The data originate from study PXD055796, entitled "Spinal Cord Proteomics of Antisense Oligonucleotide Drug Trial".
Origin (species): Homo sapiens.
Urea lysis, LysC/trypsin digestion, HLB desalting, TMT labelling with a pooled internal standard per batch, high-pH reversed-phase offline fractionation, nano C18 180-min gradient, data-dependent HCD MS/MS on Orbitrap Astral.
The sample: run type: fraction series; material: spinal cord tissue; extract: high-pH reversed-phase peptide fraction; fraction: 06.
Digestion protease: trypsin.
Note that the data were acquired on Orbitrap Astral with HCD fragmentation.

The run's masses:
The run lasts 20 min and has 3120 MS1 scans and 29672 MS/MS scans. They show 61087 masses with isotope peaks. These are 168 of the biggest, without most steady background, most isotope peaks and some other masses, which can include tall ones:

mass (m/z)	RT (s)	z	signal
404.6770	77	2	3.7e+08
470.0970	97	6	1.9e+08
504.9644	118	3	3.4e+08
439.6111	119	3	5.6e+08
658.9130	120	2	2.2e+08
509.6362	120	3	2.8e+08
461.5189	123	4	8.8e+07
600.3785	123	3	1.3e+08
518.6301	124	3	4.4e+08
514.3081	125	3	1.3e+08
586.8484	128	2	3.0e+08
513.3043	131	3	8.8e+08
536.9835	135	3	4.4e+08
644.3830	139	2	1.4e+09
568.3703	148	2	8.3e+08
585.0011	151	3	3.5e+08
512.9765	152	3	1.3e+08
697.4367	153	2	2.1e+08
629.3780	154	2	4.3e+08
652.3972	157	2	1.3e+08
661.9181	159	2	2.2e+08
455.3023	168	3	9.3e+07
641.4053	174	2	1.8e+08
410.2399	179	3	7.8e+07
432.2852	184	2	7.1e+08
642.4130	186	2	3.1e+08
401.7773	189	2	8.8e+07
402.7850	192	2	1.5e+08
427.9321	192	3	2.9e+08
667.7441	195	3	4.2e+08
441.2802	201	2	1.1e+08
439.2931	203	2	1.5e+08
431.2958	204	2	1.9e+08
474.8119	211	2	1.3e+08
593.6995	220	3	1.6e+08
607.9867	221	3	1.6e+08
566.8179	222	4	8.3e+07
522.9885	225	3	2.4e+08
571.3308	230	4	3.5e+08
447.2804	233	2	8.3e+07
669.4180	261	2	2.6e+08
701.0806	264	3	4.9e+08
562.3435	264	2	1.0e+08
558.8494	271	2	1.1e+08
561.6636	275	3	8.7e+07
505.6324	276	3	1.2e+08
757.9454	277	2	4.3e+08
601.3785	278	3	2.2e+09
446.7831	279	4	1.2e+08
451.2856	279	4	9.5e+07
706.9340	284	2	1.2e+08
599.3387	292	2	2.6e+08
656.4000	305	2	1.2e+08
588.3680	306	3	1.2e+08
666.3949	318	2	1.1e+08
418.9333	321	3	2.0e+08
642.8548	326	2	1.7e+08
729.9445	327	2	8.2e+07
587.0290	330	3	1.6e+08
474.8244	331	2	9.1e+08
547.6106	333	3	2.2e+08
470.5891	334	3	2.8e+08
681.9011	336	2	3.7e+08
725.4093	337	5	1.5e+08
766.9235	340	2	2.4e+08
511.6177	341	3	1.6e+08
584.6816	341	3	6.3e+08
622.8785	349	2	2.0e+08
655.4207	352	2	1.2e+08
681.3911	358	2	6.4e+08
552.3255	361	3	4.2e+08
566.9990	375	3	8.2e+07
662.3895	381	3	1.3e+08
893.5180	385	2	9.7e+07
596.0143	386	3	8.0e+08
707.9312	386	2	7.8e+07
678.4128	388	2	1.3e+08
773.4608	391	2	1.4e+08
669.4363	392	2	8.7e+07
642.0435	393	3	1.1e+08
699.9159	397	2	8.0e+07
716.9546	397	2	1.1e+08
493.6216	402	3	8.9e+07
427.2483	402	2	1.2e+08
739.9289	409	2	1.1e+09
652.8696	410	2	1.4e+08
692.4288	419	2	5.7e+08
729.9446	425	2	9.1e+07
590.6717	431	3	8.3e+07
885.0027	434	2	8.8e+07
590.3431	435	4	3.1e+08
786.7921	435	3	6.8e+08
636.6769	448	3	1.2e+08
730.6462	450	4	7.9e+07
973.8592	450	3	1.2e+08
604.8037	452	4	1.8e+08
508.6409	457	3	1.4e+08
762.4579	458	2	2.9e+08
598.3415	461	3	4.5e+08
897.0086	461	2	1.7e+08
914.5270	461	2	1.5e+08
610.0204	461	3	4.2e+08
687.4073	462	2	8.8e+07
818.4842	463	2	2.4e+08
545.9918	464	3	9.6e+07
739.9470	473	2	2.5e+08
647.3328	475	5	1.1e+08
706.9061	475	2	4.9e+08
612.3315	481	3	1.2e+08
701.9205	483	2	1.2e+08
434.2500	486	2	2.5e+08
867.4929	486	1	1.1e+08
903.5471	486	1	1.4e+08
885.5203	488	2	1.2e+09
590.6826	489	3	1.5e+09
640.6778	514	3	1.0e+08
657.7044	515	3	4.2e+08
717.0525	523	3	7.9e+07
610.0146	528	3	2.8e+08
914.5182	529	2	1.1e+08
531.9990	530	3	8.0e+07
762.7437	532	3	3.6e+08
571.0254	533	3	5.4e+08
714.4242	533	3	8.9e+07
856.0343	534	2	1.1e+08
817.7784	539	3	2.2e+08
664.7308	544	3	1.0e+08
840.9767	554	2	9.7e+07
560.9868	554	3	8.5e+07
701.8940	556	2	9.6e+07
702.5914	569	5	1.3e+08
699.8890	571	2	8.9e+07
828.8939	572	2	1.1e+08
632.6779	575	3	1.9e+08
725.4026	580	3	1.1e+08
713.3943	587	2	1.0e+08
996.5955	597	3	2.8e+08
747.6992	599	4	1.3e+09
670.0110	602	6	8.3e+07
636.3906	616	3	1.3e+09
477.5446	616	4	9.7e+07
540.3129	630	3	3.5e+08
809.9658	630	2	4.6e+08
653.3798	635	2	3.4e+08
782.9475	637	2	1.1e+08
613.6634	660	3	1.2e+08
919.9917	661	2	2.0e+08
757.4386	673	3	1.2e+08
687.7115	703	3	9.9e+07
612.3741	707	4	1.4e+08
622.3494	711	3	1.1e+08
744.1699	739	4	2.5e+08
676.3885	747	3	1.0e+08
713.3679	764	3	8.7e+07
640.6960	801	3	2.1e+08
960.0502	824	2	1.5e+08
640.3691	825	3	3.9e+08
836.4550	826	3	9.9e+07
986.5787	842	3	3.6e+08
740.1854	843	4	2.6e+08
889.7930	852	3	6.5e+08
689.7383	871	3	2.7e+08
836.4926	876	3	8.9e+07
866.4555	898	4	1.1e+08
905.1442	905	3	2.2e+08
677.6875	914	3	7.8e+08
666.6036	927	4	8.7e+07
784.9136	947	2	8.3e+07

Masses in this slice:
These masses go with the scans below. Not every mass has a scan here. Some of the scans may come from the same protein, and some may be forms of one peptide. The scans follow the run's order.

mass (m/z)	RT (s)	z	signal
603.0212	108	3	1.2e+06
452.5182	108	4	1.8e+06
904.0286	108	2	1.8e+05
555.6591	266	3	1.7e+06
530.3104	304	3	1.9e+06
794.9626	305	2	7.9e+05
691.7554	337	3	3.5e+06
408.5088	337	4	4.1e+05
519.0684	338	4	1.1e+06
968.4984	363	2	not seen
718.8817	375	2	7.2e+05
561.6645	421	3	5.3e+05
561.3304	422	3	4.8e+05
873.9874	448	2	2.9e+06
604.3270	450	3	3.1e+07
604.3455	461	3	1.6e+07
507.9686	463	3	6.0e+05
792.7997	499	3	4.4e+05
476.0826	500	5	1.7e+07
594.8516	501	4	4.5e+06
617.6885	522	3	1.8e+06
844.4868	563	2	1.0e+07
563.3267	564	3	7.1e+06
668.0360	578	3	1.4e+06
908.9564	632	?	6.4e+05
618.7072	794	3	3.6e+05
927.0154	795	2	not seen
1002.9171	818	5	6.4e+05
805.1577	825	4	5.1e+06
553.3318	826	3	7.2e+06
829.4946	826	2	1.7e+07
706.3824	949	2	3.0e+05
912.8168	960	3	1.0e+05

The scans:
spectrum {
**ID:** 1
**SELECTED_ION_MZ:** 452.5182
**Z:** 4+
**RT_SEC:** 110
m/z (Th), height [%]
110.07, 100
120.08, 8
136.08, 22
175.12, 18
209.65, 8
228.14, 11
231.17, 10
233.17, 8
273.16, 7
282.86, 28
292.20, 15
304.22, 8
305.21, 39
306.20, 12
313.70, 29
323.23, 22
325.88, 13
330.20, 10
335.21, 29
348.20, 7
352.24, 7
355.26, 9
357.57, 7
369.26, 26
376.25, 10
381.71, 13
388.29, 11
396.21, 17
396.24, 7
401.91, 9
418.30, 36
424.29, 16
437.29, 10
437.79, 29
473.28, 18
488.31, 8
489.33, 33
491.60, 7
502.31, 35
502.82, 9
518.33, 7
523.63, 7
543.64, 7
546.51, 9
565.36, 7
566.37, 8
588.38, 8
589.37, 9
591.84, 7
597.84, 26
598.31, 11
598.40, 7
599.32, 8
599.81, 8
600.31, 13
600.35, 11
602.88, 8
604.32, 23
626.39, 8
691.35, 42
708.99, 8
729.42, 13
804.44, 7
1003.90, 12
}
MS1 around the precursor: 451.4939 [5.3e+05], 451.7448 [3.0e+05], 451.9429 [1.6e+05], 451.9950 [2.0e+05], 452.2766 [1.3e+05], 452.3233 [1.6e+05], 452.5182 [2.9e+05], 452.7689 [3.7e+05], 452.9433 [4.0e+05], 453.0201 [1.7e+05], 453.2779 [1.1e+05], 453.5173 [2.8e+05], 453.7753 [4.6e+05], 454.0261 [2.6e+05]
Match: [TMTpro]-K[TMTpro]HEISMQVAR, 99%
Source protein: 1-acyl-sn-glycerol-3-phosphate acyltransferase delta (AGPAT4, Q9NRZ5)
Identified fragments: 110.07 = imm H, 691.35 = y6, 305.21 = whole tag, 502.31 = b3++, 335.21 = b3+++, 437.79 = b2++, 369.26 = b1++, 604.32 = y5, 473.28 = y4, 175.12 = y1, 292.20 = b2+++, 401.91 = b5+++, 804.44 = y7

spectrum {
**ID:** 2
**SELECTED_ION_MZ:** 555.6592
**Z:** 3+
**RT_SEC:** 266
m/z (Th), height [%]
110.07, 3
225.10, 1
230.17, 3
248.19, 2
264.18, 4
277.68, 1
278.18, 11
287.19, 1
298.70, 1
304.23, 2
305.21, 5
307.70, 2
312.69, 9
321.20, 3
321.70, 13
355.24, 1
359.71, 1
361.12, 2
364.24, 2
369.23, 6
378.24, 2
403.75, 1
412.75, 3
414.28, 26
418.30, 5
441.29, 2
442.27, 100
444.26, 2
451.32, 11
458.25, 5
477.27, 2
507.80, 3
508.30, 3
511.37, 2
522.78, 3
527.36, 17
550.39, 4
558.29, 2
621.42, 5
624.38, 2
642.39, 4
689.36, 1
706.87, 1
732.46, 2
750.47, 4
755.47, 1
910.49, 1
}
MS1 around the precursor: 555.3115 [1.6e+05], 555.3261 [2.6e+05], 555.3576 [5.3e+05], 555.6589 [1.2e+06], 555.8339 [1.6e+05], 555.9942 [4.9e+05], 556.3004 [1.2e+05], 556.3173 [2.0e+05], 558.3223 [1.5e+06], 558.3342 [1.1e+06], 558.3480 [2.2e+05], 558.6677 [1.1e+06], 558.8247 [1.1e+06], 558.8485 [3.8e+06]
Match: [TMTpro]-LHSLC[Carbamidomethyl]EAVK[TMTpro], 99%
Source protein: Arf-GAP with SH3 domain, ANK repeat and PH domain-containing protein 2 (ASAP2, O43150)
Identified fragments: 527.36 = a2, 321.70 = b3++, 451.32 = y1, 278.18 = b2++, 312.69 = b3-H2O++, 369.23 = b4-H2O++, 418.30 = b1, 458.25 = b5++, 621.42 = y3, 305.21 = whole tag, 750.47 = y4, 550.39 = y2, 642.39 = b3, 522.78 = b6++, 110.07 = imm H, 732.46 = y4-H2O, 378.24 = b4++, 361.12 = int C[Carbamidomethyl]EA, 624.38 = b3-H2O, 558.29 = b7++, 755.47 = b4, 910.49 = y5

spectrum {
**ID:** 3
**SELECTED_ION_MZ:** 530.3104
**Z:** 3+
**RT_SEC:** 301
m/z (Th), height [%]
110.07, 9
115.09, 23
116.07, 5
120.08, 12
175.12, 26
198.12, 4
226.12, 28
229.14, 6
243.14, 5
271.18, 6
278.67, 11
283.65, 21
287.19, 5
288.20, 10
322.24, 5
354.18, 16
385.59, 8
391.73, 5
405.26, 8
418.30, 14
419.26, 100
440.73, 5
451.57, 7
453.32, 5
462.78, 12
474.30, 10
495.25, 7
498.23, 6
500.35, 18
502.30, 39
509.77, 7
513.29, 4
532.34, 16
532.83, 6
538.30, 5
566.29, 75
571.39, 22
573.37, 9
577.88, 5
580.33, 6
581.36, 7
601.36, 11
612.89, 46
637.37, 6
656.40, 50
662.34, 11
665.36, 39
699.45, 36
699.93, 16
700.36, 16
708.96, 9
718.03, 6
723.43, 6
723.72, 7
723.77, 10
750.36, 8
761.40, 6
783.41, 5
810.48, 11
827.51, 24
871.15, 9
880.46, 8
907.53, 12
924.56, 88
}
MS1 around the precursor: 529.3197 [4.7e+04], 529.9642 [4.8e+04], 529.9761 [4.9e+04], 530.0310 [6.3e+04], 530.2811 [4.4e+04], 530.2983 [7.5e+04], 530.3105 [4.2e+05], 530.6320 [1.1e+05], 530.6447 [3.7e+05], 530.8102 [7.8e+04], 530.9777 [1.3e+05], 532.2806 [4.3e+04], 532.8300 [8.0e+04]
Match: [TMTpro]-NM[Oxidation]VPQQALVIR, 99%
Source protein: Sodium/potassium-transporting ATPase subunit alpha-3 (ATP1A3, P13637) (or a close relative)
Identified fragments: 419.26 = b1, 924.56 = y8, 566.29 = b2, 665.36 = b3, 502.30 = b2-CH4SO, 699.45 = y6, 226.12 = int PQ, 175.12 = y1, 827.51 = y7, 571.39 = y5, 500.35 = y4, 354.18 = int PQQ, 907.53 = y8-NH3, 462.78 = y8++, 810.48 = y7-NH3, 601.36 = b3-CH4SO, 288.20 = y2, 271.18 = y2-NH3, 637.37 = a3, 538.30 = a2, 198.12 = int PQ-CO

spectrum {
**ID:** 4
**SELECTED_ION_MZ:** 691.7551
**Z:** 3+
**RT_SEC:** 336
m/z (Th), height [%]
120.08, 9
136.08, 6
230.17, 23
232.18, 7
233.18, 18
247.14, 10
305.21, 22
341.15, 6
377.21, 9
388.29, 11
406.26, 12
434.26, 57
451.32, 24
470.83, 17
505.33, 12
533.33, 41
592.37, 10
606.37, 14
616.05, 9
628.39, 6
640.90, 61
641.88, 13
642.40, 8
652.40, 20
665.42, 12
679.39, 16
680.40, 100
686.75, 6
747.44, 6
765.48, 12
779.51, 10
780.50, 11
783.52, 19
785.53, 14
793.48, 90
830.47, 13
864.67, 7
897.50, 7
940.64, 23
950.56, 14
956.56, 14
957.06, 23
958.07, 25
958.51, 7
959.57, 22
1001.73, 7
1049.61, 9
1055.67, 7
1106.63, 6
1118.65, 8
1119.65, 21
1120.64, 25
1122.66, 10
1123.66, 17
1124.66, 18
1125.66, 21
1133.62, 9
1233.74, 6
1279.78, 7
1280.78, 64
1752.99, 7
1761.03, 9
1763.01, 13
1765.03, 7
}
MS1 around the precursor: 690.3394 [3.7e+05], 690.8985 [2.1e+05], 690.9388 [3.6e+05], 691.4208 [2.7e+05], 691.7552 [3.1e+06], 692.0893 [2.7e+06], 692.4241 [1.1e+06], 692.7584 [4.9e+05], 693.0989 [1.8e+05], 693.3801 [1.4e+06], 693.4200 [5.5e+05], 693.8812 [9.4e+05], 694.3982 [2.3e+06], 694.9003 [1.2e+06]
Match: [TMTpro]-EVFIPQDGK[TMTpro]K[TMTpro], 99%
Source protein: Cysteine--tRNA ligase, cytoplasmic (CARS1, P49589)
Identified fragments: 680.40 = b3, 793.48 = b4, 1280.78 = y6, 640.90 = y6++, 434.26 = b1, 533.33 = b2, 451.32 = y1, 940.64 = y3, 305.21 = whole tag, 652.40 = a3, 470.83 = y3++, 830.47 = int PQDGK[TMTpro], 505.33 = a2, 406.26 = a1, 765.48 = a4, 247.14 = int VF, 592.37 = y5++, 1133.62 = b7, 120.08 = imm F, 1055.67 = y4, 341.15 = int PQD

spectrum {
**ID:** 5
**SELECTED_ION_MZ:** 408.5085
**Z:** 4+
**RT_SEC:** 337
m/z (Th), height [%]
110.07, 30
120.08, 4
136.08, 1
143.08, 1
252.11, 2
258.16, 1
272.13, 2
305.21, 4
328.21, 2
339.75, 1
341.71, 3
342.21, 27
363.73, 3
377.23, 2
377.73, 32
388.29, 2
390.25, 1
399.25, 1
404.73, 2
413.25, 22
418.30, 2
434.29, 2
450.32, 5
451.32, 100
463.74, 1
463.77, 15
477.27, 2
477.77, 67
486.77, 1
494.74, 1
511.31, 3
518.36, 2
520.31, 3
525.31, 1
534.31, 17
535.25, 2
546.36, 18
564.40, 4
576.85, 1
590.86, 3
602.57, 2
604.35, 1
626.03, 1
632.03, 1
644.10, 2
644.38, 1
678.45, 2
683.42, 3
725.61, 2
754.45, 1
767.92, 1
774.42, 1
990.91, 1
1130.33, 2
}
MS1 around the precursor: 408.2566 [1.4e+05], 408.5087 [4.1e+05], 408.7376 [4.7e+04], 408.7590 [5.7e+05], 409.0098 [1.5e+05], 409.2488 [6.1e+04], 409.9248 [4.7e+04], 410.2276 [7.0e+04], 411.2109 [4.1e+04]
Match: [TMTpro]-LQHAAELIK[TMTpro], 99%
Source protein: Programmed cell death 6-interacting protein (PDCD6IP, Q8WUM4)
Identified fragments: 451.32 = y1, 477.77 = b6++, 377.73 = b4++, 110.07 = imm H, 342.21 = b3++, 413.25 = b5++, 546.36 = b2, 534.31 = b7++, 305.21 = whole tag, 564.40 = y2, 683.42 = b3, 590.86 = b8++, 404.73 = b5-NH3++, 418.30 = b1, 434.29 = y1-NH3, 518.36 = a2, 525.31 = b7-H2O++, 143.08 = int AA, 754.45 = b4

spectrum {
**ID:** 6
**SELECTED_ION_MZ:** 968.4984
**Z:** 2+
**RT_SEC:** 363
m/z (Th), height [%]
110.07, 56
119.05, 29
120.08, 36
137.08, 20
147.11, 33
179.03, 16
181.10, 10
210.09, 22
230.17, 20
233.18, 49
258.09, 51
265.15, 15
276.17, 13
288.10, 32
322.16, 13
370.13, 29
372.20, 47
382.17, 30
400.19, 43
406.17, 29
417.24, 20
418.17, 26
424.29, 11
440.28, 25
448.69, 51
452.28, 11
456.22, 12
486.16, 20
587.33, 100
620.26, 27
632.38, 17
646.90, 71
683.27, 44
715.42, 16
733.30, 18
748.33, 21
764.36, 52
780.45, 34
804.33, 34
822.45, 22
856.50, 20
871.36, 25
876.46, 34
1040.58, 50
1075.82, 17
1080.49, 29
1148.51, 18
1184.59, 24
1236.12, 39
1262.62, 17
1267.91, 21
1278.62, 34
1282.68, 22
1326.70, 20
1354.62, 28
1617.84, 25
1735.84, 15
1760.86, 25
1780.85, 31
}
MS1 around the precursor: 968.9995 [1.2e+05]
Match: [TMTpro]-FYQLPSNQYQSTR, 90%
Source protein: Neutrophil collagenase (MMP8, P22894)
Identified fragments: 764.36 = y6-H2O, 1040.58 = b6, 120.08 = imm F, 1080.49 = y9, 1282.68 = b8, 856.50 = b4, 715.42 = a3, 276.17 = y2, 452.28 = b1, 424.29 = a1

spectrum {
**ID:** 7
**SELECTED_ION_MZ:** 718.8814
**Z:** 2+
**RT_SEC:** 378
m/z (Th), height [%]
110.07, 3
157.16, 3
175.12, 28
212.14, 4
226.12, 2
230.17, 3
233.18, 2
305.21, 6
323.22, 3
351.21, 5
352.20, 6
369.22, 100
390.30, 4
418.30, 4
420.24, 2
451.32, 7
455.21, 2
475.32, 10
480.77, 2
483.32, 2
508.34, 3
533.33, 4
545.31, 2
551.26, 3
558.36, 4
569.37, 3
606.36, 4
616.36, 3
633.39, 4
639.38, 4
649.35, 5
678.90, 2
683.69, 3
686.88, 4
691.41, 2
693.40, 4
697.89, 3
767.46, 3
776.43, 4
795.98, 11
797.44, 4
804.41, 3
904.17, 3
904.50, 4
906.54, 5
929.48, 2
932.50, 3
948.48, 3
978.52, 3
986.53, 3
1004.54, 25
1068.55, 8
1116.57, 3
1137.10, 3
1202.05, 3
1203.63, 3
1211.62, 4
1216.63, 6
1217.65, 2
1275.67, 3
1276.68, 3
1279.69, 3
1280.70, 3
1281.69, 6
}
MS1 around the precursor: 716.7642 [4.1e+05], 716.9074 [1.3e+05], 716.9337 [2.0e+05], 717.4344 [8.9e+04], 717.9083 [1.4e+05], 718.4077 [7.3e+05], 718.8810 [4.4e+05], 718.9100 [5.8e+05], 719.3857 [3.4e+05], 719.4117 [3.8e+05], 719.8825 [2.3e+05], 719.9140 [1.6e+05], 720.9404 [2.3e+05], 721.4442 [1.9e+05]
Match: [TMTpro]-GLMSM[Oxidation]IDPPR, 98%
Source protein: Sodium/potassium-transporting ATPase subunit alpha-3 (ATP1A3, P13637) (or a close relative)
Identified fragments: 369.22 = y3, 175.12 = y1, 1004.54 = b7-CH4SO, 475.32 = b2, 352.20 = y3-NH3, 305.21 = whole tag, 351.21 = y3-H2O, 606.36 = b3, 693.40 = b4, 776.43 = b5-CH4SO, 686.88 = p-CH4SO++

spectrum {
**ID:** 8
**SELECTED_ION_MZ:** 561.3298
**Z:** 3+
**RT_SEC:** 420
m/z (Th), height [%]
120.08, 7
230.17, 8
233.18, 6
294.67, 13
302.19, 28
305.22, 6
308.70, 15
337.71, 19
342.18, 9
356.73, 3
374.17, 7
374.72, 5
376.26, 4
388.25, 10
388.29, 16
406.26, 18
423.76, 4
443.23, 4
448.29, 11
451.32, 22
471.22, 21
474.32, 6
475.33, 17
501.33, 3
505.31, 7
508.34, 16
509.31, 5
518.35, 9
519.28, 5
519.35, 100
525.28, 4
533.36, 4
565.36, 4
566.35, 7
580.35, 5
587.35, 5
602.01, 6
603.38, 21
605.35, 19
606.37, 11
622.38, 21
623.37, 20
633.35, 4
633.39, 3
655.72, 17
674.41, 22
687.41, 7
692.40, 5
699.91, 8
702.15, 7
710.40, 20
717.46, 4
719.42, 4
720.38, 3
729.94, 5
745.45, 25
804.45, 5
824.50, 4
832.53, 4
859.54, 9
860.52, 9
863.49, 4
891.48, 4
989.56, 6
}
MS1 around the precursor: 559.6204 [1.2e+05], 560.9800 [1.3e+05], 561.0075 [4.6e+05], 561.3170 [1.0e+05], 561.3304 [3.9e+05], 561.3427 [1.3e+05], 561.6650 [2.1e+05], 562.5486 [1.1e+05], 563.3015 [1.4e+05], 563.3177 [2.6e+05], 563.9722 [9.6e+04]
Match: [TMTpro]-TLPPFEANGK[TMTpro], 99%
Source protein: Interleukin-6 receptor subunit beta (IL6ST, P40189)
Identified fragments: 519.35 = b2, 451.32 = y1, 471.22 = int PPFE, 622.38 = y3, 406.26 = b1, 508.34 = y2, 342.18 = int PPF, 860.52 = b5, 120.08 = imm F, 374.17 = int PFE, 989.56 = b6, 804.45 = y5-H2O, 525.28 = y7-NH3++, 832.53 = a5, 501.33 = b2-H2O

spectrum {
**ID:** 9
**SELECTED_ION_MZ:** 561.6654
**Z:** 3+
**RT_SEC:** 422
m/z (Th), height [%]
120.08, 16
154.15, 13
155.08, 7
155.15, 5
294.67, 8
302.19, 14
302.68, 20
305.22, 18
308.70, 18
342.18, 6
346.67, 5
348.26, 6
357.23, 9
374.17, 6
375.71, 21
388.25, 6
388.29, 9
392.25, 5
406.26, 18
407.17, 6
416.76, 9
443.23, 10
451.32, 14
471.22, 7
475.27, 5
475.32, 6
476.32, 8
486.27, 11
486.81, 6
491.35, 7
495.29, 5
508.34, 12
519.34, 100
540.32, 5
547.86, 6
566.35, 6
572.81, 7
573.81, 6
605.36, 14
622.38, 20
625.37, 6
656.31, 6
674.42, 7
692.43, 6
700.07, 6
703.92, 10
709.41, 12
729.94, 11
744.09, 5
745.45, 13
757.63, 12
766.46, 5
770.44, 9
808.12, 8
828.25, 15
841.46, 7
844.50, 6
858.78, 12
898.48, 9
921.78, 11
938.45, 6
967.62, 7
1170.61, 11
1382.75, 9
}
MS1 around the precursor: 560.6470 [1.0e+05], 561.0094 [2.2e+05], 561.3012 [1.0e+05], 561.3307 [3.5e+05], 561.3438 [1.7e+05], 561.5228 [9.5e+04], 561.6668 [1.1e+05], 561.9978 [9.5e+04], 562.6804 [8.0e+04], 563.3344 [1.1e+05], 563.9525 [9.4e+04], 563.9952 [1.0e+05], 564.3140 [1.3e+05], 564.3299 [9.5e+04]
Match: [TMTpro]-TLPPFEANGK[TMTpro] via the M+1 peak, 99%
Source protein: Interleukin-6 receptor subunit beta (IL6ST, P40189)
Identified fragments: 519.34 = b2, 622.38 = y3, 406.26 = b1, 120.08 = imm F, 451.32 = y1, 605.36 = y3-NH3, 508.34 = y2, 491.35 = a2, 471.22 = int PPFE, 342.18 = int PPF, 374.17 = int PFE, 573.81 = y8-NH3++

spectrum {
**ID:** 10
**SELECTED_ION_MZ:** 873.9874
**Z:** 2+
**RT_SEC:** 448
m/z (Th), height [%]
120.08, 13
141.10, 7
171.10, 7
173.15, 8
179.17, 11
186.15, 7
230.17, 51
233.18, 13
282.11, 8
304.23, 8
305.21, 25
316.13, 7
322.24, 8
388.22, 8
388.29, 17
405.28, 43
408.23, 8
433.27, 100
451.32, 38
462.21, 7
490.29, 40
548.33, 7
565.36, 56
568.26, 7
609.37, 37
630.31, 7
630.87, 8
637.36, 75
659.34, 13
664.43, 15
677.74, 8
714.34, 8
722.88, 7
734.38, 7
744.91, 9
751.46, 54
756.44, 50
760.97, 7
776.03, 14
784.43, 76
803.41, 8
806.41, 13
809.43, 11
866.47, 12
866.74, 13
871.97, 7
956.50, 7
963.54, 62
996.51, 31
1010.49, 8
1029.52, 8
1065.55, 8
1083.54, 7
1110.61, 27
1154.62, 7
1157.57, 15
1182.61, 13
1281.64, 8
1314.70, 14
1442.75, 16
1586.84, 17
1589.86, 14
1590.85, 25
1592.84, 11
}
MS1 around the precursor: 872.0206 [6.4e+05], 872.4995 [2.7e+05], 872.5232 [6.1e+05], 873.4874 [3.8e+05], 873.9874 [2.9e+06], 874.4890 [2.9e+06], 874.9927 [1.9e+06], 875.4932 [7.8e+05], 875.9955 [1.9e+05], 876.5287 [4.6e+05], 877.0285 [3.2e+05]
Match: [TMTpro]-QGFFPDSVNK[TMTpro], 99%
Source protein: Apolipoprotein B-100 (APOB, P04114)
Identified fragments: 433.27 = b1, 784.43 = b4, 637.36 = b3, 963.54 = y6, 565.36 = y2, 751.46 = y4, 756.44 = a4, 405.28 = a1, 490.29 = b2, 451.32 = y1, 609.37 = a3, 996.51 = b6, 1110.61 = y7, 305.21 = whole tag, 664.43 = y3, 1314.70 = y9, 120.08 = imm F, 1182.61 = b8, 1154.62 = a8, 1083.54 = b7, 548.33 = y2-NH3

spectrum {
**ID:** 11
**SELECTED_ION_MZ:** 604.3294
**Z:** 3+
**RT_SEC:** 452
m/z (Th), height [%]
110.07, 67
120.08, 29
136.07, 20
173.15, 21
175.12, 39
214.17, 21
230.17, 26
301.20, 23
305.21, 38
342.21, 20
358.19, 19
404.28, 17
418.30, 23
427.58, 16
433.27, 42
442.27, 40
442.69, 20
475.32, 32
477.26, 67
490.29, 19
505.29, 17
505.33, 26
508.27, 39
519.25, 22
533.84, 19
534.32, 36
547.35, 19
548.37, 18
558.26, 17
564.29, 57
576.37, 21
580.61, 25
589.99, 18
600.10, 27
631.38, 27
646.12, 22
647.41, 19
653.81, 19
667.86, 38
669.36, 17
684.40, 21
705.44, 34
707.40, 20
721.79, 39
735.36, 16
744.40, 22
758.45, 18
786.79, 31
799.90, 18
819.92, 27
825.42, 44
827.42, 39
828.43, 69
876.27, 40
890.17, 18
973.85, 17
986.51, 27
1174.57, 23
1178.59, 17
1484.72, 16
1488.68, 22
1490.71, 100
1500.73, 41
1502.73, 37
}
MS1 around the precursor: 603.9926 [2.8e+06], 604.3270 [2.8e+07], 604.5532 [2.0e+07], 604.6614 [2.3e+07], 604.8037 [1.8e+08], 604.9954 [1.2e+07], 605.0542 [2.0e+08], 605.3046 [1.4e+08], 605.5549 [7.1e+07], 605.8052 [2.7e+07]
Match: unknown

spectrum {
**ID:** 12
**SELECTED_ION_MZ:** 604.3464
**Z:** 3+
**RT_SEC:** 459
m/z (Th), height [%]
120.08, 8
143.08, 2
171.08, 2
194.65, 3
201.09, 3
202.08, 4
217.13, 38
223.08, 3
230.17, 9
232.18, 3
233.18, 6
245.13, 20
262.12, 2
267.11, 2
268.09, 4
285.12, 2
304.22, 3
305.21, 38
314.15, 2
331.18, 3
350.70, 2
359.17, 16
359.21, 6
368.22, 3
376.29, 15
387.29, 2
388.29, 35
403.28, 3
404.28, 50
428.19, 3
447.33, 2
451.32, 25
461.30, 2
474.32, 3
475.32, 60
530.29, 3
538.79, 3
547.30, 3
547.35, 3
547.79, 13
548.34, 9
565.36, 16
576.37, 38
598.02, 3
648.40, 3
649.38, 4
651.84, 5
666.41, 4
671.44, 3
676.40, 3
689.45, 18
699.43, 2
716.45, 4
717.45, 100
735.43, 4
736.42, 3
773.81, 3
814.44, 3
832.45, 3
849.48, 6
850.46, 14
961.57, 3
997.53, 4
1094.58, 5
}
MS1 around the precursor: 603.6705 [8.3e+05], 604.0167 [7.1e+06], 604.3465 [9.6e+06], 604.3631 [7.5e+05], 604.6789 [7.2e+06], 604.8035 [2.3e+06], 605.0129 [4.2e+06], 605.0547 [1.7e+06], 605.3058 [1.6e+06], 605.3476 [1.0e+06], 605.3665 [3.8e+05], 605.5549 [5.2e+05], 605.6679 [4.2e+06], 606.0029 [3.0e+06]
Match: [TMTpro]-VAEIPFN[Ammonia-loss]STNK[TMTpro], 75%
Source protein: Sodium/potassium-transporting ATPase subunit alpha-3 (ATP1A3, P13637) (or a close relative), if the peptide is right
Identified fragments: 717.45 = b4, 475.32 = b2, 404.28 = b1, 576.37 = a3, 217.13 = int PF-CO, 305.21 = whole tag, 451.32 = y1, 245.13 = int PF, 689.45 = a4, 565.36 = y2, 376.29 = a1, 850.46 = y5, 547.79 = y7++, 548.34 = y2-NH3, 120.08 = imm F, 1094.58 = y7, 735.43 = y4-H2O, 997.53 = y6, 649.38 = y3-NH3, 666.41 = y3, 736.42 = y4-NH3, 201.09 = int AE, 368.22 = y4-H2O++, 961.57 = b6, 648.40 = y3-H2O, 547.35 = y2-H2O, 832.45 = y5-H2O, 538.79 = y7-H2O++, 699.43 = b4-H2O, 447.33 = a2

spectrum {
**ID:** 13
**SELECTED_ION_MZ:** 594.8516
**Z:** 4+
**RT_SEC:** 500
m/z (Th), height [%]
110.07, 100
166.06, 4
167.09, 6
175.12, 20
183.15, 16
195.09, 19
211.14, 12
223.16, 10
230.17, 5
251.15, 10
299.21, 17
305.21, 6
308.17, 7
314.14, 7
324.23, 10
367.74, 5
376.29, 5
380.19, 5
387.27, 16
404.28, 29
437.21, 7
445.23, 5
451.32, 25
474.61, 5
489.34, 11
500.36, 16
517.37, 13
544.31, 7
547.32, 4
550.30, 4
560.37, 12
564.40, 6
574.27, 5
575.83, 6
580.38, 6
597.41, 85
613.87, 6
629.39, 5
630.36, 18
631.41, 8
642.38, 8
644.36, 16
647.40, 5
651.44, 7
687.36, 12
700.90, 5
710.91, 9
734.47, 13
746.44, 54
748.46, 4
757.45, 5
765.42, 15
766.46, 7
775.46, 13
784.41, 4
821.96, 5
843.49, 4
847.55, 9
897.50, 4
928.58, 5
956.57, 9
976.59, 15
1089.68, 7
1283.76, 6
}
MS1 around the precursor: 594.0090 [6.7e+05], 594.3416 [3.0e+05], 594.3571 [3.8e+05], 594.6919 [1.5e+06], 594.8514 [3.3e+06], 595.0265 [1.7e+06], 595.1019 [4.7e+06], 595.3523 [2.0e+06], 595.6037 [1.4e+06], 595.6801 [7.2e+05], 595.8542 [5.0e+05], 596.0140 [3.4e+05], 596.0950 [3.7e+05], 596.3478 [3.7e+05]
Match: [TMTpro]-VINDPIHGHIELHPLLVR, 99%
Source protein: Deoxynucleoside triphosphate triphosphohydrolase SAMHD1 (SAMHD1, Q9Y3Z3)
Identified fragments: 110.07 = imm H, 597.41 = y5, 746.44 = b4, 404.28 = b1, 175.12 = y1, 195.09 = int HG, 299.21 = y5++, 387.27 = y3, 183.15 = int PI-CO, 500.36 = y4, 644.36 = b9++, 765.42 = b11++, 976.59 = y8, 517.37 = b2, 734.47 = y6, 211.14 = int PI, 324.23 = int PLL, 251.15 = int IH, 223.16 = int IH-CO, 956.57 = b6, 847.55 = y7, 710.91 = y12++, 642.38 = y11++, 631.41 = b3, 1089.68 = y9, 437.21 = int GHIE, 308.17 = int IHG, 305.21 = whole tag, 167.09 = int HG-CO, 1283.76 = y11, 575.83 = b8++, 580.38 = y5-NH3, 613.87 = y10++, 376.29 = a1, 821.96 = b12++, 928.58 = a6, 380.19 = int HIE, 700.90 = b10++, 367.74 = y6++, 445.23 = int IHGH, 547.32 = b7++, 843.49 = b5

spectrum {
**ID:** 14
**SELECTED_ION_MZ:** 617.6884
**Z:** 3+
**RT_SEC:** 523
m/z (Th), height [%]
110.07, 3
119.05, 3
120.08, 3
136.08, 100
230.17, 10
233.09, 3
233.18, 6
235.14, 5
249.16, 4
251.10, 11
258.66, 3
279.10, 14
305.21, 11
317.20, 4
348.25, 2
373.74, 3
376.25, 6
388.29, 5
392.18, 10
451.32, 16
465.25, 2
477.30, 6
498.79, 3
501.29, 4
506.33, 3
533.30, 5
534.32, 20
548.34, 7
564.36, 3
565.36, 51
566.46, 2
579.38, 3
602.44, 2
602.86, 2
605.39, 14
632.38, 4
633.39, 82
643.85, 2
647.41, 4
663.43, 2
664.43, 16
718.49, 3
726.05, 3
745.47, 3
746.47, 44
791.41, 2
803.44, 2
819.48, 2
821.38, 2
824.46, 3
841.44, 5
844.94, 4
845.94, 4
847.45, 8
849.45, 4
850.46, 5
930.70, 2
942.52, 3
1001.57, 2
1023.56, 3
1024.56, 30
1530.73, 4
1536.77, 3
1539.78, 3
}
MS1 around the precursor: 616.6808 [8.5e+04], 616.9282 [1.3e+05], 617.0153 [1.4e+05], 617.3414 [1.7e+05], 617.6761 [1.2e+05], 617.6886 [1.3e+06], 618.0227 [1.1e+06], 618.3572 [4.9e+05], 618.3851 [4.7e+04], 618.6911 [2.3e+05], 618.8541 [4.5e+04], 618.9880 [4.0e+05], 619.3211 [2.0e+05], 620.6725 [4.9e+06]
Match: [TMTpro]-ATGVLYDYVNK[TMTpro], 99%
Source protein: Apolipoprotein B-100 (APOB, P04114)
Identified fragments: 136.08 = imm Y, 633.39 = b4, 565.36 = y2, 746.47 = b5, 1024.56 = b7, 534.32 = b3, 451.32 = y1, 664.43 = y3, 279.10 = int YD, 605.39 = a4, 305.21 = whole tag, 251.10 = int YD-CO, 392.18 = int LYD, 548.34 = y2-NH3, 376.25 = b1, 477.30 = b2, 647.41 = y3-NH3, 942.52 = y5, 506.33 = a3, 348.25 = a1

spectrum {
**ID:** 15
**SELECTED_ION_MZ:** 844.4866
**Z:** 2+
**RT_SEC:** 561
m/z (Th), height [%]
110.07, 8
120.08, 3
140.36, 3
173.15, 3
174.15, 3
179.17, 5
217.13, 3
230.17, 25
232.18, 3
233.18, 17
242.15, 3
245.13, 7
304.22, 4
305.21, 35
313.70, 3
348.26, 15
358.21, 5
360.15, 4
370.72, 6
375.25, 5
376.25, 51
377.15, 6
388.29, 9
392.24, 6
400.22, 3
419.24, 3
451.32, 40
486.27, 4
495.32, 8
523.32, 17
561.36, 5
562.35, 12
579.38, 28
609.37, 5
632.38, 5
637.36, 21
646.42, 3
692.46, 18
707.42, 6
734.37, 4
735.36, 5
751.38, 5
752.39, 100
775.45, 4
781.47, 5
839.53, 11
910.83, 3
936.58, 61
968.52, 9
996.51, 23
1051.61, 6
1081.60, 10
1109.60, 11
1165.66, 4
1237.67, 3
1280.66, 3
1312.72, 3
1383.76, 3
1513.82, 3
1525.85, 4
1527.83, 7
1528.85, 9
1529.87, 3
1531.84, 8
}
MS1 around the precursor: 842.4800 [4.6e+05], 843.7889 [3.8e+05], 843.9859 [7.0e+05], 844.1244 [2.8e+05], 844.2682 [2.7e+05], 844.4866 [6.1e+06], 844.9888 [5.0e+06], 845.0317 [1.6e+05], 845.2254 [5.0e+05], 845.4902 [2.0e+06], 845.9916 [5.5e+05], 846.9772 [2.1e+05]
Match: [TMTpro]-AFNDPFIQK[TMTpro], 99%
Source protein: Heat shock protein 105 kDa (HSPH1, Q92598)
Identified fragments: 752.39 = b4, 936.58 = y5, 376.25 = b1, 451.32 = y1, 305.21 = whole tag, 579.38 = y2, 996.51 = b6, 637.36 = b3, 692.46 = y3, 523.32 = b2, 348.26 = a1, 562.35 = y2-NH3, 1109.60 = b7, 839.53 = y4, 1081.60 = a7, 968.52 = a6, 495.32 = a2, 245.13 = int PF, 377.15 = int FND, 1051.61 = y6, 609.37 = a3, 561.36 = y2-H2O, 358.21 = int PFI, 735.36 = b4-NH3, 734.37 = b4-H2O, 1165.66 = y7, 360.15 = int DPF, 486.27 = int PFIQ, 120.08 = imm F, 242.15 = int IQ, 217.13 = int PF-CO, 1237.67 = b8, 1312.72 = y8

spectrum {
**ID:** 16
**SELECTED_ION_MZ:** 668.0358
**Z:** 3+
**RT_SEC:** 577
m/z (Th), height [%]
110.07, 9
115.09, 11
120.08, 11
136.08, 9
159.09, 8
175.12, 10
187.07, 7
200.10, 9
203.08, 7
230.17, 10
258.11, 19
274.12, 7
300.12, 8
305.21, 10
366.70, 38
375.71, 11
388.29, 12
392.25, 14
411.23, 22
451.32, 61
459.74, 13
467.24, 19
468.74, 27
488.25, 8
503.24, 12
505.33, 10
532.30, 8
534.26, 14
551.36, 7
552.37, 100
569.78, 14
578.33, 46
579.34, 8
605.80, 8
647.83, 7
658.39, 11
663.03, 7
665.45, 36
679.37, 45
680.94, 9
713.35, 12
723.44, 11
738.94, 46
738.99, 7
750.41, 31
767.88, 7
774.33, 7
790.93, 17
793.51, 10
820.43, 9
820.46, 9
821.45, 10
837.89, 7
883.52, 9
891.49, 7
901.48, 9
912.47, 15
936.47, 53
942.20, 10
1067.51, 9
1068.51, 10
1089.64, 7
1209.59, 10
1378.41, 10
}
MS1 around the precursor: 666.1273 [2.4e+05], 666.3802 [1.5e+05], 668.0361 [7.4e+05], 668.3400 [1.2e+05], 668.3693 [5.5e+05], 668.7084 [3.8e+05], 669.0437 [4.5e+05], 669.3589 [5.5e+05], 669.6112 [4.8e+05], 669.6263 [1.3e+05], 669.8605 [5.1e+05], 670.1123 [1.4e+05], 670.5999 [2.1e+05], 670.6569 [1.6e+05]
Match: [TMTpro]-SWTAADMAAQITK[TMTpro], 99%
Source protein: HLA class I histocompatibility antigen, A alpha chain (HLA-A, P04439) (or a close relative)
Identified fragments: 552.37 = y2, 451.32 = y1, 936.47 = b6, 578.33 = b2, 679.37 = b3, 665.45 = y3, 750.41 = b4, 258.11 = int AAD, 392.25 = b1, 1068.51 = b7 isotope, 1209.59 = b9, 305.21 = whole tag, 793.51 = y4, 821.45 = b5, 200.10 = int AQ, 1067.51 = b7, 159.09 = imm W, 274.12 = int MAA, 203.08 = int MA, 187.07 = int AD

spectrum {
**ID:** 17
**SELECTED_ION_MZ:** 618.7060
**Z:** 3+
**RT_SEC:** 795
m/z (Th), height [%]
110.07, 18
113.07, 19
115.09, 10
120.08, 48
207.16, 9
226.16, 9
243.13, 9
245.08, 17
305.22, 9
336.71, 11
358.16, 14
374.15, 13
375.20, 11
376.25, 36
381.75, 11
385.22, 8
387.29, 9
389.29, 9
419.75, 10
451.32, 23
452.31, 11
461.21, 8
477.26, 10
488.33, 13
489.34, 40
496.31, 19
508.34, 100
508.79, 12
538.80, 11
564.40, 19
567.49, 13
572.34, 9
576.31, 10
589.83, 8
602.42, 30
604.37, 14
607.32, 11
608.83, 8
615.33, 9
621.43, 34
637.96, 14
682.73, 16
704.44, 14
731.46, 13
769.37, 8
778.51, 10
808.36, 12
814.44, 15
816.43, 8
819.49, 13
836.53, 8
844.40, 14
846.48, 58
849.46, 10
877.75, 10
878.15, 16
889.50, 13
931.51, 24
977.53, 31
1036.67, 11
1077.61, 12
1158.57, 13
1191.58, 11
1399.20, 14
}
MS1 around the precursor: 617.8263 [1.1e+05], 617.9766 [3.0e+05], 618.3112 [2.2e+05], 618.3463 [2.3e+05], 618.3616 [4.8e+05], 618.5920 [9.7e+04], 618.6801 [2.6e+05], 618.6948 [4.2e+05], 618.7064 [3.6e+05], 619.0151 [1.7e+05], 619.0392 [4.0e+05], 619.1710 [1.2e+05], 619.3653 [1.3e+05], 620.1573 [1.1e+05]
Match: [TMTpro]-AILEDMVRLGK[TMTpro] via the M+1 peak, 90%
Source protein: Long-chain-fatty-acid--CoA ligase 6 (ACSL6, Q9UKU0) (or a close relative)
Identified fragments: 508.34 = y2, 846.48 = b5, 489.34 = b2, 376.25 = b1, 621.43 = y3, 977.53 = b6, 602.42 = b3, 451.32 = y1, 358.16 = int LED, 731.46 = b4, 226.16 = y1++, 305.22 = whole tag

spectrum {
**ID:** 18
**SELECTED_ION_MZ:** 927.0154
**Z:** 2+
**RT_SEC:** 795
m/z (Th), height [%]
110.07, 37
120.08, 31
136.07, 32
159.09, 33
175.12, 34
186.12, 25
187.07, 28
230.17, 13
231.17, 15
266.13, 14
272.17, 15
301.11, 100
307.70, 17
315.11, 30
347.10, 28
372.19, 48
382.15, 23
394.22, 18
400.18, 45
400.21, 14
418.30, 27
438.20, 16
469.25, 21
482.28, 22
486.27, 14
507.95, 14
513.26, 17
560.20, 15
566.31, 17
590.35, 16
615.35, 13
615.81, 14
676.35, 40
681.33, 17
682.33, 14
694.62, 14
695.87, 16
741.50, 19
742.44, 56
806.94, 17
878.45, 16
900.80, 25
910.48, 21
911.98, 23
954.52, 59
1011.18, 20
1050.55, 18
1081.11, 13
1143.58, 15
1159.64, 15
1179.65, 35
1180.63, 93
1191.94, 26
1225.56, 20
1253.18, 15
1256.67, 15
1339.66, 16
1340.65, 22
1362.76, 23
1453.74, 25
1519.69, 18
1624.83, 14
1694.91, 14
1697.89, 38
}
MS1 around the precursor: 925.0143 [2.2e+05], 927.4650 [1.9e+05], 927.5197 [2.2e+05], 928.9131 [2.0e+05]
Match: [TMTpro]-WGQYASDVQLILR, 70%
Source protein: Ras association domain-containing protein 8 (RASSF8, Q8NHQ8), if the peptide is right
Identified fragments: 175.12 = y1, 159.09 = imm W, 136.07 = imm Y, 1340.65 = b9 isotope, 910.48 = b5, 741.50 = y6, 1339.66 = b9, 1159.64 = y10-H2O

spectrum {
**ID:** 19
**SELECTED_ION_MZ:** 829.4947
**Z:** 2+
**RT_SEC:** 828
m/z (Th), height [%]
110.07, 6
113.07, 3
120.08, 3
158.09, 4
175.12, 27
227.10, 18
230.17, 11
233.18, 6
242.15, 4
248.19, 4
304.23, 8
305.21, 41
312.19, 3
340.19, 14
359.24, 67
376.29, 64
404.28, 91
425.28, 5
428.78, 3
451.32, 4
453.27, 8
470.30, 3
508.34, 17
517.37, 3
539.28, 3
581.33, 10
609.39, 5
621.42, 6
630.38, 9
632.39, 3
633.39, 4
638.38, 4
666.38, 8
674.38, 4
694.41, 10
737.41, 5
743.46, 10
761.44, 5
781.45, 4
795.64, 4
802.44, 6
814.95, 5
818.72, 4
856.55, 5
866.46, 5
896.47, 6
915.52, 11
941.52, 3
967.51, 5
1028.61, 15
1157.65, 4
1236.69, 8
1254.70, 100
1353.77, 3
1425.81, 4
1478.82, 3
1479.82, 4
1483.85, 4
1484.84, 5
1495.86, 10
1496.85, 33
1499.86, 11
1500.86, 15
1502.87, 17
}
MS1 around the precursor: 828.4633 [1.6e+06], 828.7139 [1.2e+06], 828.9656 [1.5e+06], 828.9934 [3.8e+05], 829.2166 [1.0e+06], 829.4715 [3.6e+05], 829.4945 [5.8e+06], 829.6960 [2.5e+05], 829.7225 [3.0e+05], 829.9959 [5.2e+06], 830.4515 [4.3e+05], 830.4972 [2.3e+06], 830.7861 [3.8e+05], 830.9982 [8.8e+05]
Match: [TMTpro]-VPEILQLSDALR, 99%
Source protein: Cysteine--tRNA ligase, cytoplasmic (CARS1, P49589)
Identified fragments: 1254.70 = y11, 404.28 = b1, 359.24 = y3, 376.29 = a1, 305.21 = whole tag, 175.12 = y1, 227.10 = int PE, 1028.61 = y9, 340.19 = int PEI, 915.52 = y8, 581.33 = int PEILQ, 743.46 = b4, 694.41 = int PEILQL, 630.38 = b3, 453.27 = int PEIL, 1236.69 = y11-H2O, 802.44 = y7, 856.55 = b5, 158.09 = y1-NH3, 242.15 = int LQ, 1157.65 = y10, 674.38 = y6

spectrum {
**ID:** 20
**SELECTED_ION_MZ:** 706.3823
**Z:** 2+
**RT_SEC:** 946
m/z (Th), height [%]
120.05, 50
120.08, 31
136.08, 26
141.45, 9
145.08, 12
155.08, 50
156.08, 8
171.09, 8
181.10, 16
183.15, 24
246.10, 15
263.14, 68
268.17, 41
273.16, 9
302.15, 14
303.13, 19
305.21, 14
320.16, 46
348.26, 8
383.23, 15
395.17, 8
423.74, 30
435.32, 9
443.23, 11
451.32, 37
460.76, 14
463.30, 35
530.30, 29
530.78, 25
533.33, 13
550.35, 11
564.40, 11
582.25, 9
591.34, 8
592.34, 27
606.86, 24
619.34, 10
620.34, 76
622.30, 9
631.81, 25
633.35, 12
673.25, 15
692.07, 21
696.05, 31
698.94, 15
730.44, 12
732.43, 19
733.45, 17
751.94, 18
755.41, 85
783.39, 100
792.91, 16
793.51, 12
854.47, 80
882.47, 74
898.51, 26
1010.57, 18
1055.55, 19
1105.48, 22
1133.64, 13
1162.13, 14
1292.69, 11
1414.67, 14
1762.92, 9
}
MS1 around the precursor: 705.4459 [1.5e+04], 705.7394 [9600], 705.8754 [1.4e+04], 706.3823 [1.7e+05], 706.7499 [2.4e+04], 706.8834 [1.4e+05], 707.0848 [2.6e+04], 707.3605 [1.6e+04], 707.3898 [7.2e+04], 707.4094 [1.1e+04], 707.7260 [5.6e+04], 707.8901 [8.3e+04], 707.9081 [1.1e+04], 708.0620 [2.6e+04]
Match: [TMTpro]-WEYVPLGPF, 98%
Source protein: Fumarylacetoacetase (FAH, P16930)
Identified fragments: 783.39 = b3, 755.41 = a3, 854.47 = a4, 620.34 = b2, 882.47 = b4, 263.14 = y2, 320.16 = y3, 268.17 = int PLG, 463.30 = a1, 120.08 = imm F, 530.30 = y5, 592.34 = a2, 136.08 = imm Y, 305.21 = whole tag, 302.15 = y3-H2O

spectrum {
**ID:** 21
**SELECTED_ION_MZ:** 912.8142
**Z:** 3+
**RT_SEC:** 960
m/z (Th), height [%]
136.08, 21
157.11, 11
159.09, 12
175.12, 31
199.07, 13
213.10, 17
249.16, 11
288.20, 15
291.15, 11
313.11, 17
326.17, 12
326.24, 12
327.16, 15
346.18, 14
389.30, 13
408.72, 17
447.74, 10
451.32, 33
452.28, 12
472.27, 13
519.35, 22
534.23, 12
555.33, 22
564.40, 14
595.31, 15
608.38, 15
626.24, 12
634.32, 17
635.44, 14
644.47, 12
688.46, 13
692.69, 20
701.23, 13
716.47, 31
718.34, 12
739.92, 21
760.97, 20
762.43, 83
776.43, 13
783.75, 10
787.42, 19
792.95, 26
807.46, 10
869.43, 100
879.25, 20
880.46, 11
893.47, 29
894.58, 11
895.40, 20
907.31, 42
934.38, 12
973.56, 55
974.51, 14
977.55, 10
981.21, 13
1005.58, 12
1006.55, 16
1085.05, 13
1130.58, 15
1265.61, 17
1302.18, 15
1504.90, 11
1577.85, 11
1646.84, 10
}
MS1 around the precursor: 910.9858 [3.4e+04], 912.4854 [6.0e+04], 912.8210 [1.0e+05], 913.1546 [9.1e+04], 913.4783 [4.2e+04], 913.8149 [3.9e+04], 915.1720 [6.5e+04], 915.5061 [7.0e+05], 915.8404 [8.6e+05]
Match: [TMTpro]-TIDQMLN[Deamidated]SELQWPVPDIYLR, 45% / [TMTpro]-TIDQMLNSELQ[Deamidated]WPVPDIYLR, 15%
Source protein: Apolipoprotein B-100 (APOB, P04114), if the peptide is right
Identified fragments (best match): 762.43 = b4, 175.12 = y1, 893.47 = b5, 519.35 = b2, 136.08 = imm Y, 1006.55 = b6, 288.20 = y2, 776.43 = y6, 159.09 = imm W, 157.11 = y1-H2O

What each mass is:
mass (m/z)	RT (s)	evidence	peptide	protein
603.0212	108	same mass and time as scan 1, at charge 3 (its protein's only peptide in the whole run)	[TMTpro]-K[TMTpro]HEISMQVAR	AGPAT4 (rests on one peptide)
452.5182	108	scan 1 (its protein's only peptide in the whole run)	[TMTpro]-K[TMTpro]HEISMQVAR	AGPAT4 (rests on one peptide)
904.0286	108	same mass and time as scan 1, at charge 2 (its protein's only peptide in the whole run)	[TMTpro]-K[TMTpro]HEISMQVAR	AGPAT4 (rests on one peptide)
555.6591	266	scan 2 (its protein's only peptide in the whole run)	[TMTpro]-LHSLC[Carbamidomethyl]EAVK[TMTpro]	ASAP2 (rests on one peptide)
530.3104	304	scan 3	[TMTpro]-NM[Oxidation]VPQQALVIR	ATP1A3 (or a close relative)
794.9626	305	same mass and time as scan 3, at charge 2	[TMTpro]-NM[Oxidation]VPQQALVIR	ATP1A3 (or a close relative)
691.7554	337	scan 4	[TMTpro]-EVFIPQDGK[TMTpro]K[TMTpro]	CARS1
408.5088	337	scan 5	[TMTpro]-LQHAAELIK[TMTpro]	PDCD6IP
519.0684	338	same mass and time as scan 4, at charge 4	[TMTpro]-EVFIPQDGK[TMTpro]K[TMTpro]	CARS1
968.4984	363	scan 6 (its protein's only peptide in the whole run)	[TMTpro]-FYQLPSNQYQSTR	MMP8 (rests on one peptide)
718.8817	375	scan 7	[TMTpro]-GLMSM[Oxidation]IDPPR	ATP1A3 (or a close relative)
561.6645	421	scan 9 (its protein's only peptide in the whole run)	[TMTpro]-TLPPFEANGK[TMTpro] via the M+1 peak	IL6ST (rests on one peptide)
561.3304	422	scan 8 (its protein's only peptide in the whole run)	[TMTpro]-TLPPFEANGK[TMTpro]	IL6ST (rests on one peptide)
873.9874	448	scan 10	[TMTpro]-QGFFPDSVNK[TMTpro]	APOB
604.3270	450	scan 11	unknown	-
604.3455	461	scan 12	[TMTpro]-VAEIPFN[Ammonia-loss]STNK[TMTpro] (uncertain)	ATP1A3 (or a close relative), if the peptide is right
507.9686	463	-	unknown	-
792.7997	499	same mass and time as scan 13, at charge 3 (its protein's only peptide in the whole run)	[TMTpro]-VINDPIHGHIELHPLLVR	SAMHD1 (rests on one peptide)
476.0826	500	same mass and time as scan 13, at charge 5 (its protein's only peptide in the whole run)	[TMTpro]-VINDPIHGHIELHPLLVR	SAMHD1 (rests on one peptide)
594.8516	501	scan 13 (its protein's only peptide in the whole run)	[TMTpro]-VINDPIHGHIELHPLLVR	SAMHD1 (rests on one peptide)
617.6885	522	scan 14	[TMTpro]-ATGVLYDYVNK[TMTpro]	APOB
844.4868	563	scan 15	[TMTpro]-AFNDPFIQK[TMTpro]	HSPH1
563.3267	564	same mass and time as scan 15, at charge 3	[TMTpro]-AFNDPFIQK[TMTpro]	HSPH1
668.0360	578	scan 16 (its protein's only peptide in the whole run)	[TMTpro]-SWTAADMAAQITK[TMTpro]	HLA-A (or a close relative) (rests on one peptide)
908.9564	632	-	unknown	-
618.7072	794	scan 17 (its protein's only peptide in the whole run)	[TMTpro]-AILEDMVRLGK[TMTpro] via the M+1 peak	ACSL6 (or a close relative) (rests on one peptide)
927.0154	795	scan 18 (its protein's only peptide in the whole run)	[TMTpro]-WGQYASDVQLILR (uncertain)	RASSF8, if the peptide is right (rests on one peptide)
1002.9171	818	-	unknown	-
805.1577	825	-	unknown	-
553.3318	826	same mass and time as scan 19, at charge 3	[TMTpro]-VPEILQLSDALR	CARS1
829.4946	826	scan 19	[TMTpro]-VPEILQLSDALR	CARS1
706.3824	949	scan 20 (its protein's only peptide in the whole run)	[TMTpro]-WEYVPLGPF	FAH (rests on one peptide)
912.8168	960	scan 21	[TMTpro]-TIDQMLN[Deamidated]SELQWPVPDIYLR (only a guess)	APOB, if the peptide is right

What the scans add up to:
- Scans 3 and 7: 2 peptides of Sodium/potassium-transporting ATPase subunit alpha-3 (ATP1A3, P13637). These scans cover residues 153-163 and 577-586 of its 1013 residues. Each could also come from a close relative. Scan 12 may belong here too.
- Scans 4 and 19: 2 peptides of Cysteine--tRNA ligase, cytoplasmic (CARS1, P49589). These scans cover residues 40-49 and 607-618 of its 748 residues.
- Scans 10 and 14: 2 peptides of Apolipoprotein B-100 (APOB, P04114). These scans cover residues 708-717 and 4077-4087 of its 4563 residues. Scan 21 may belong here too.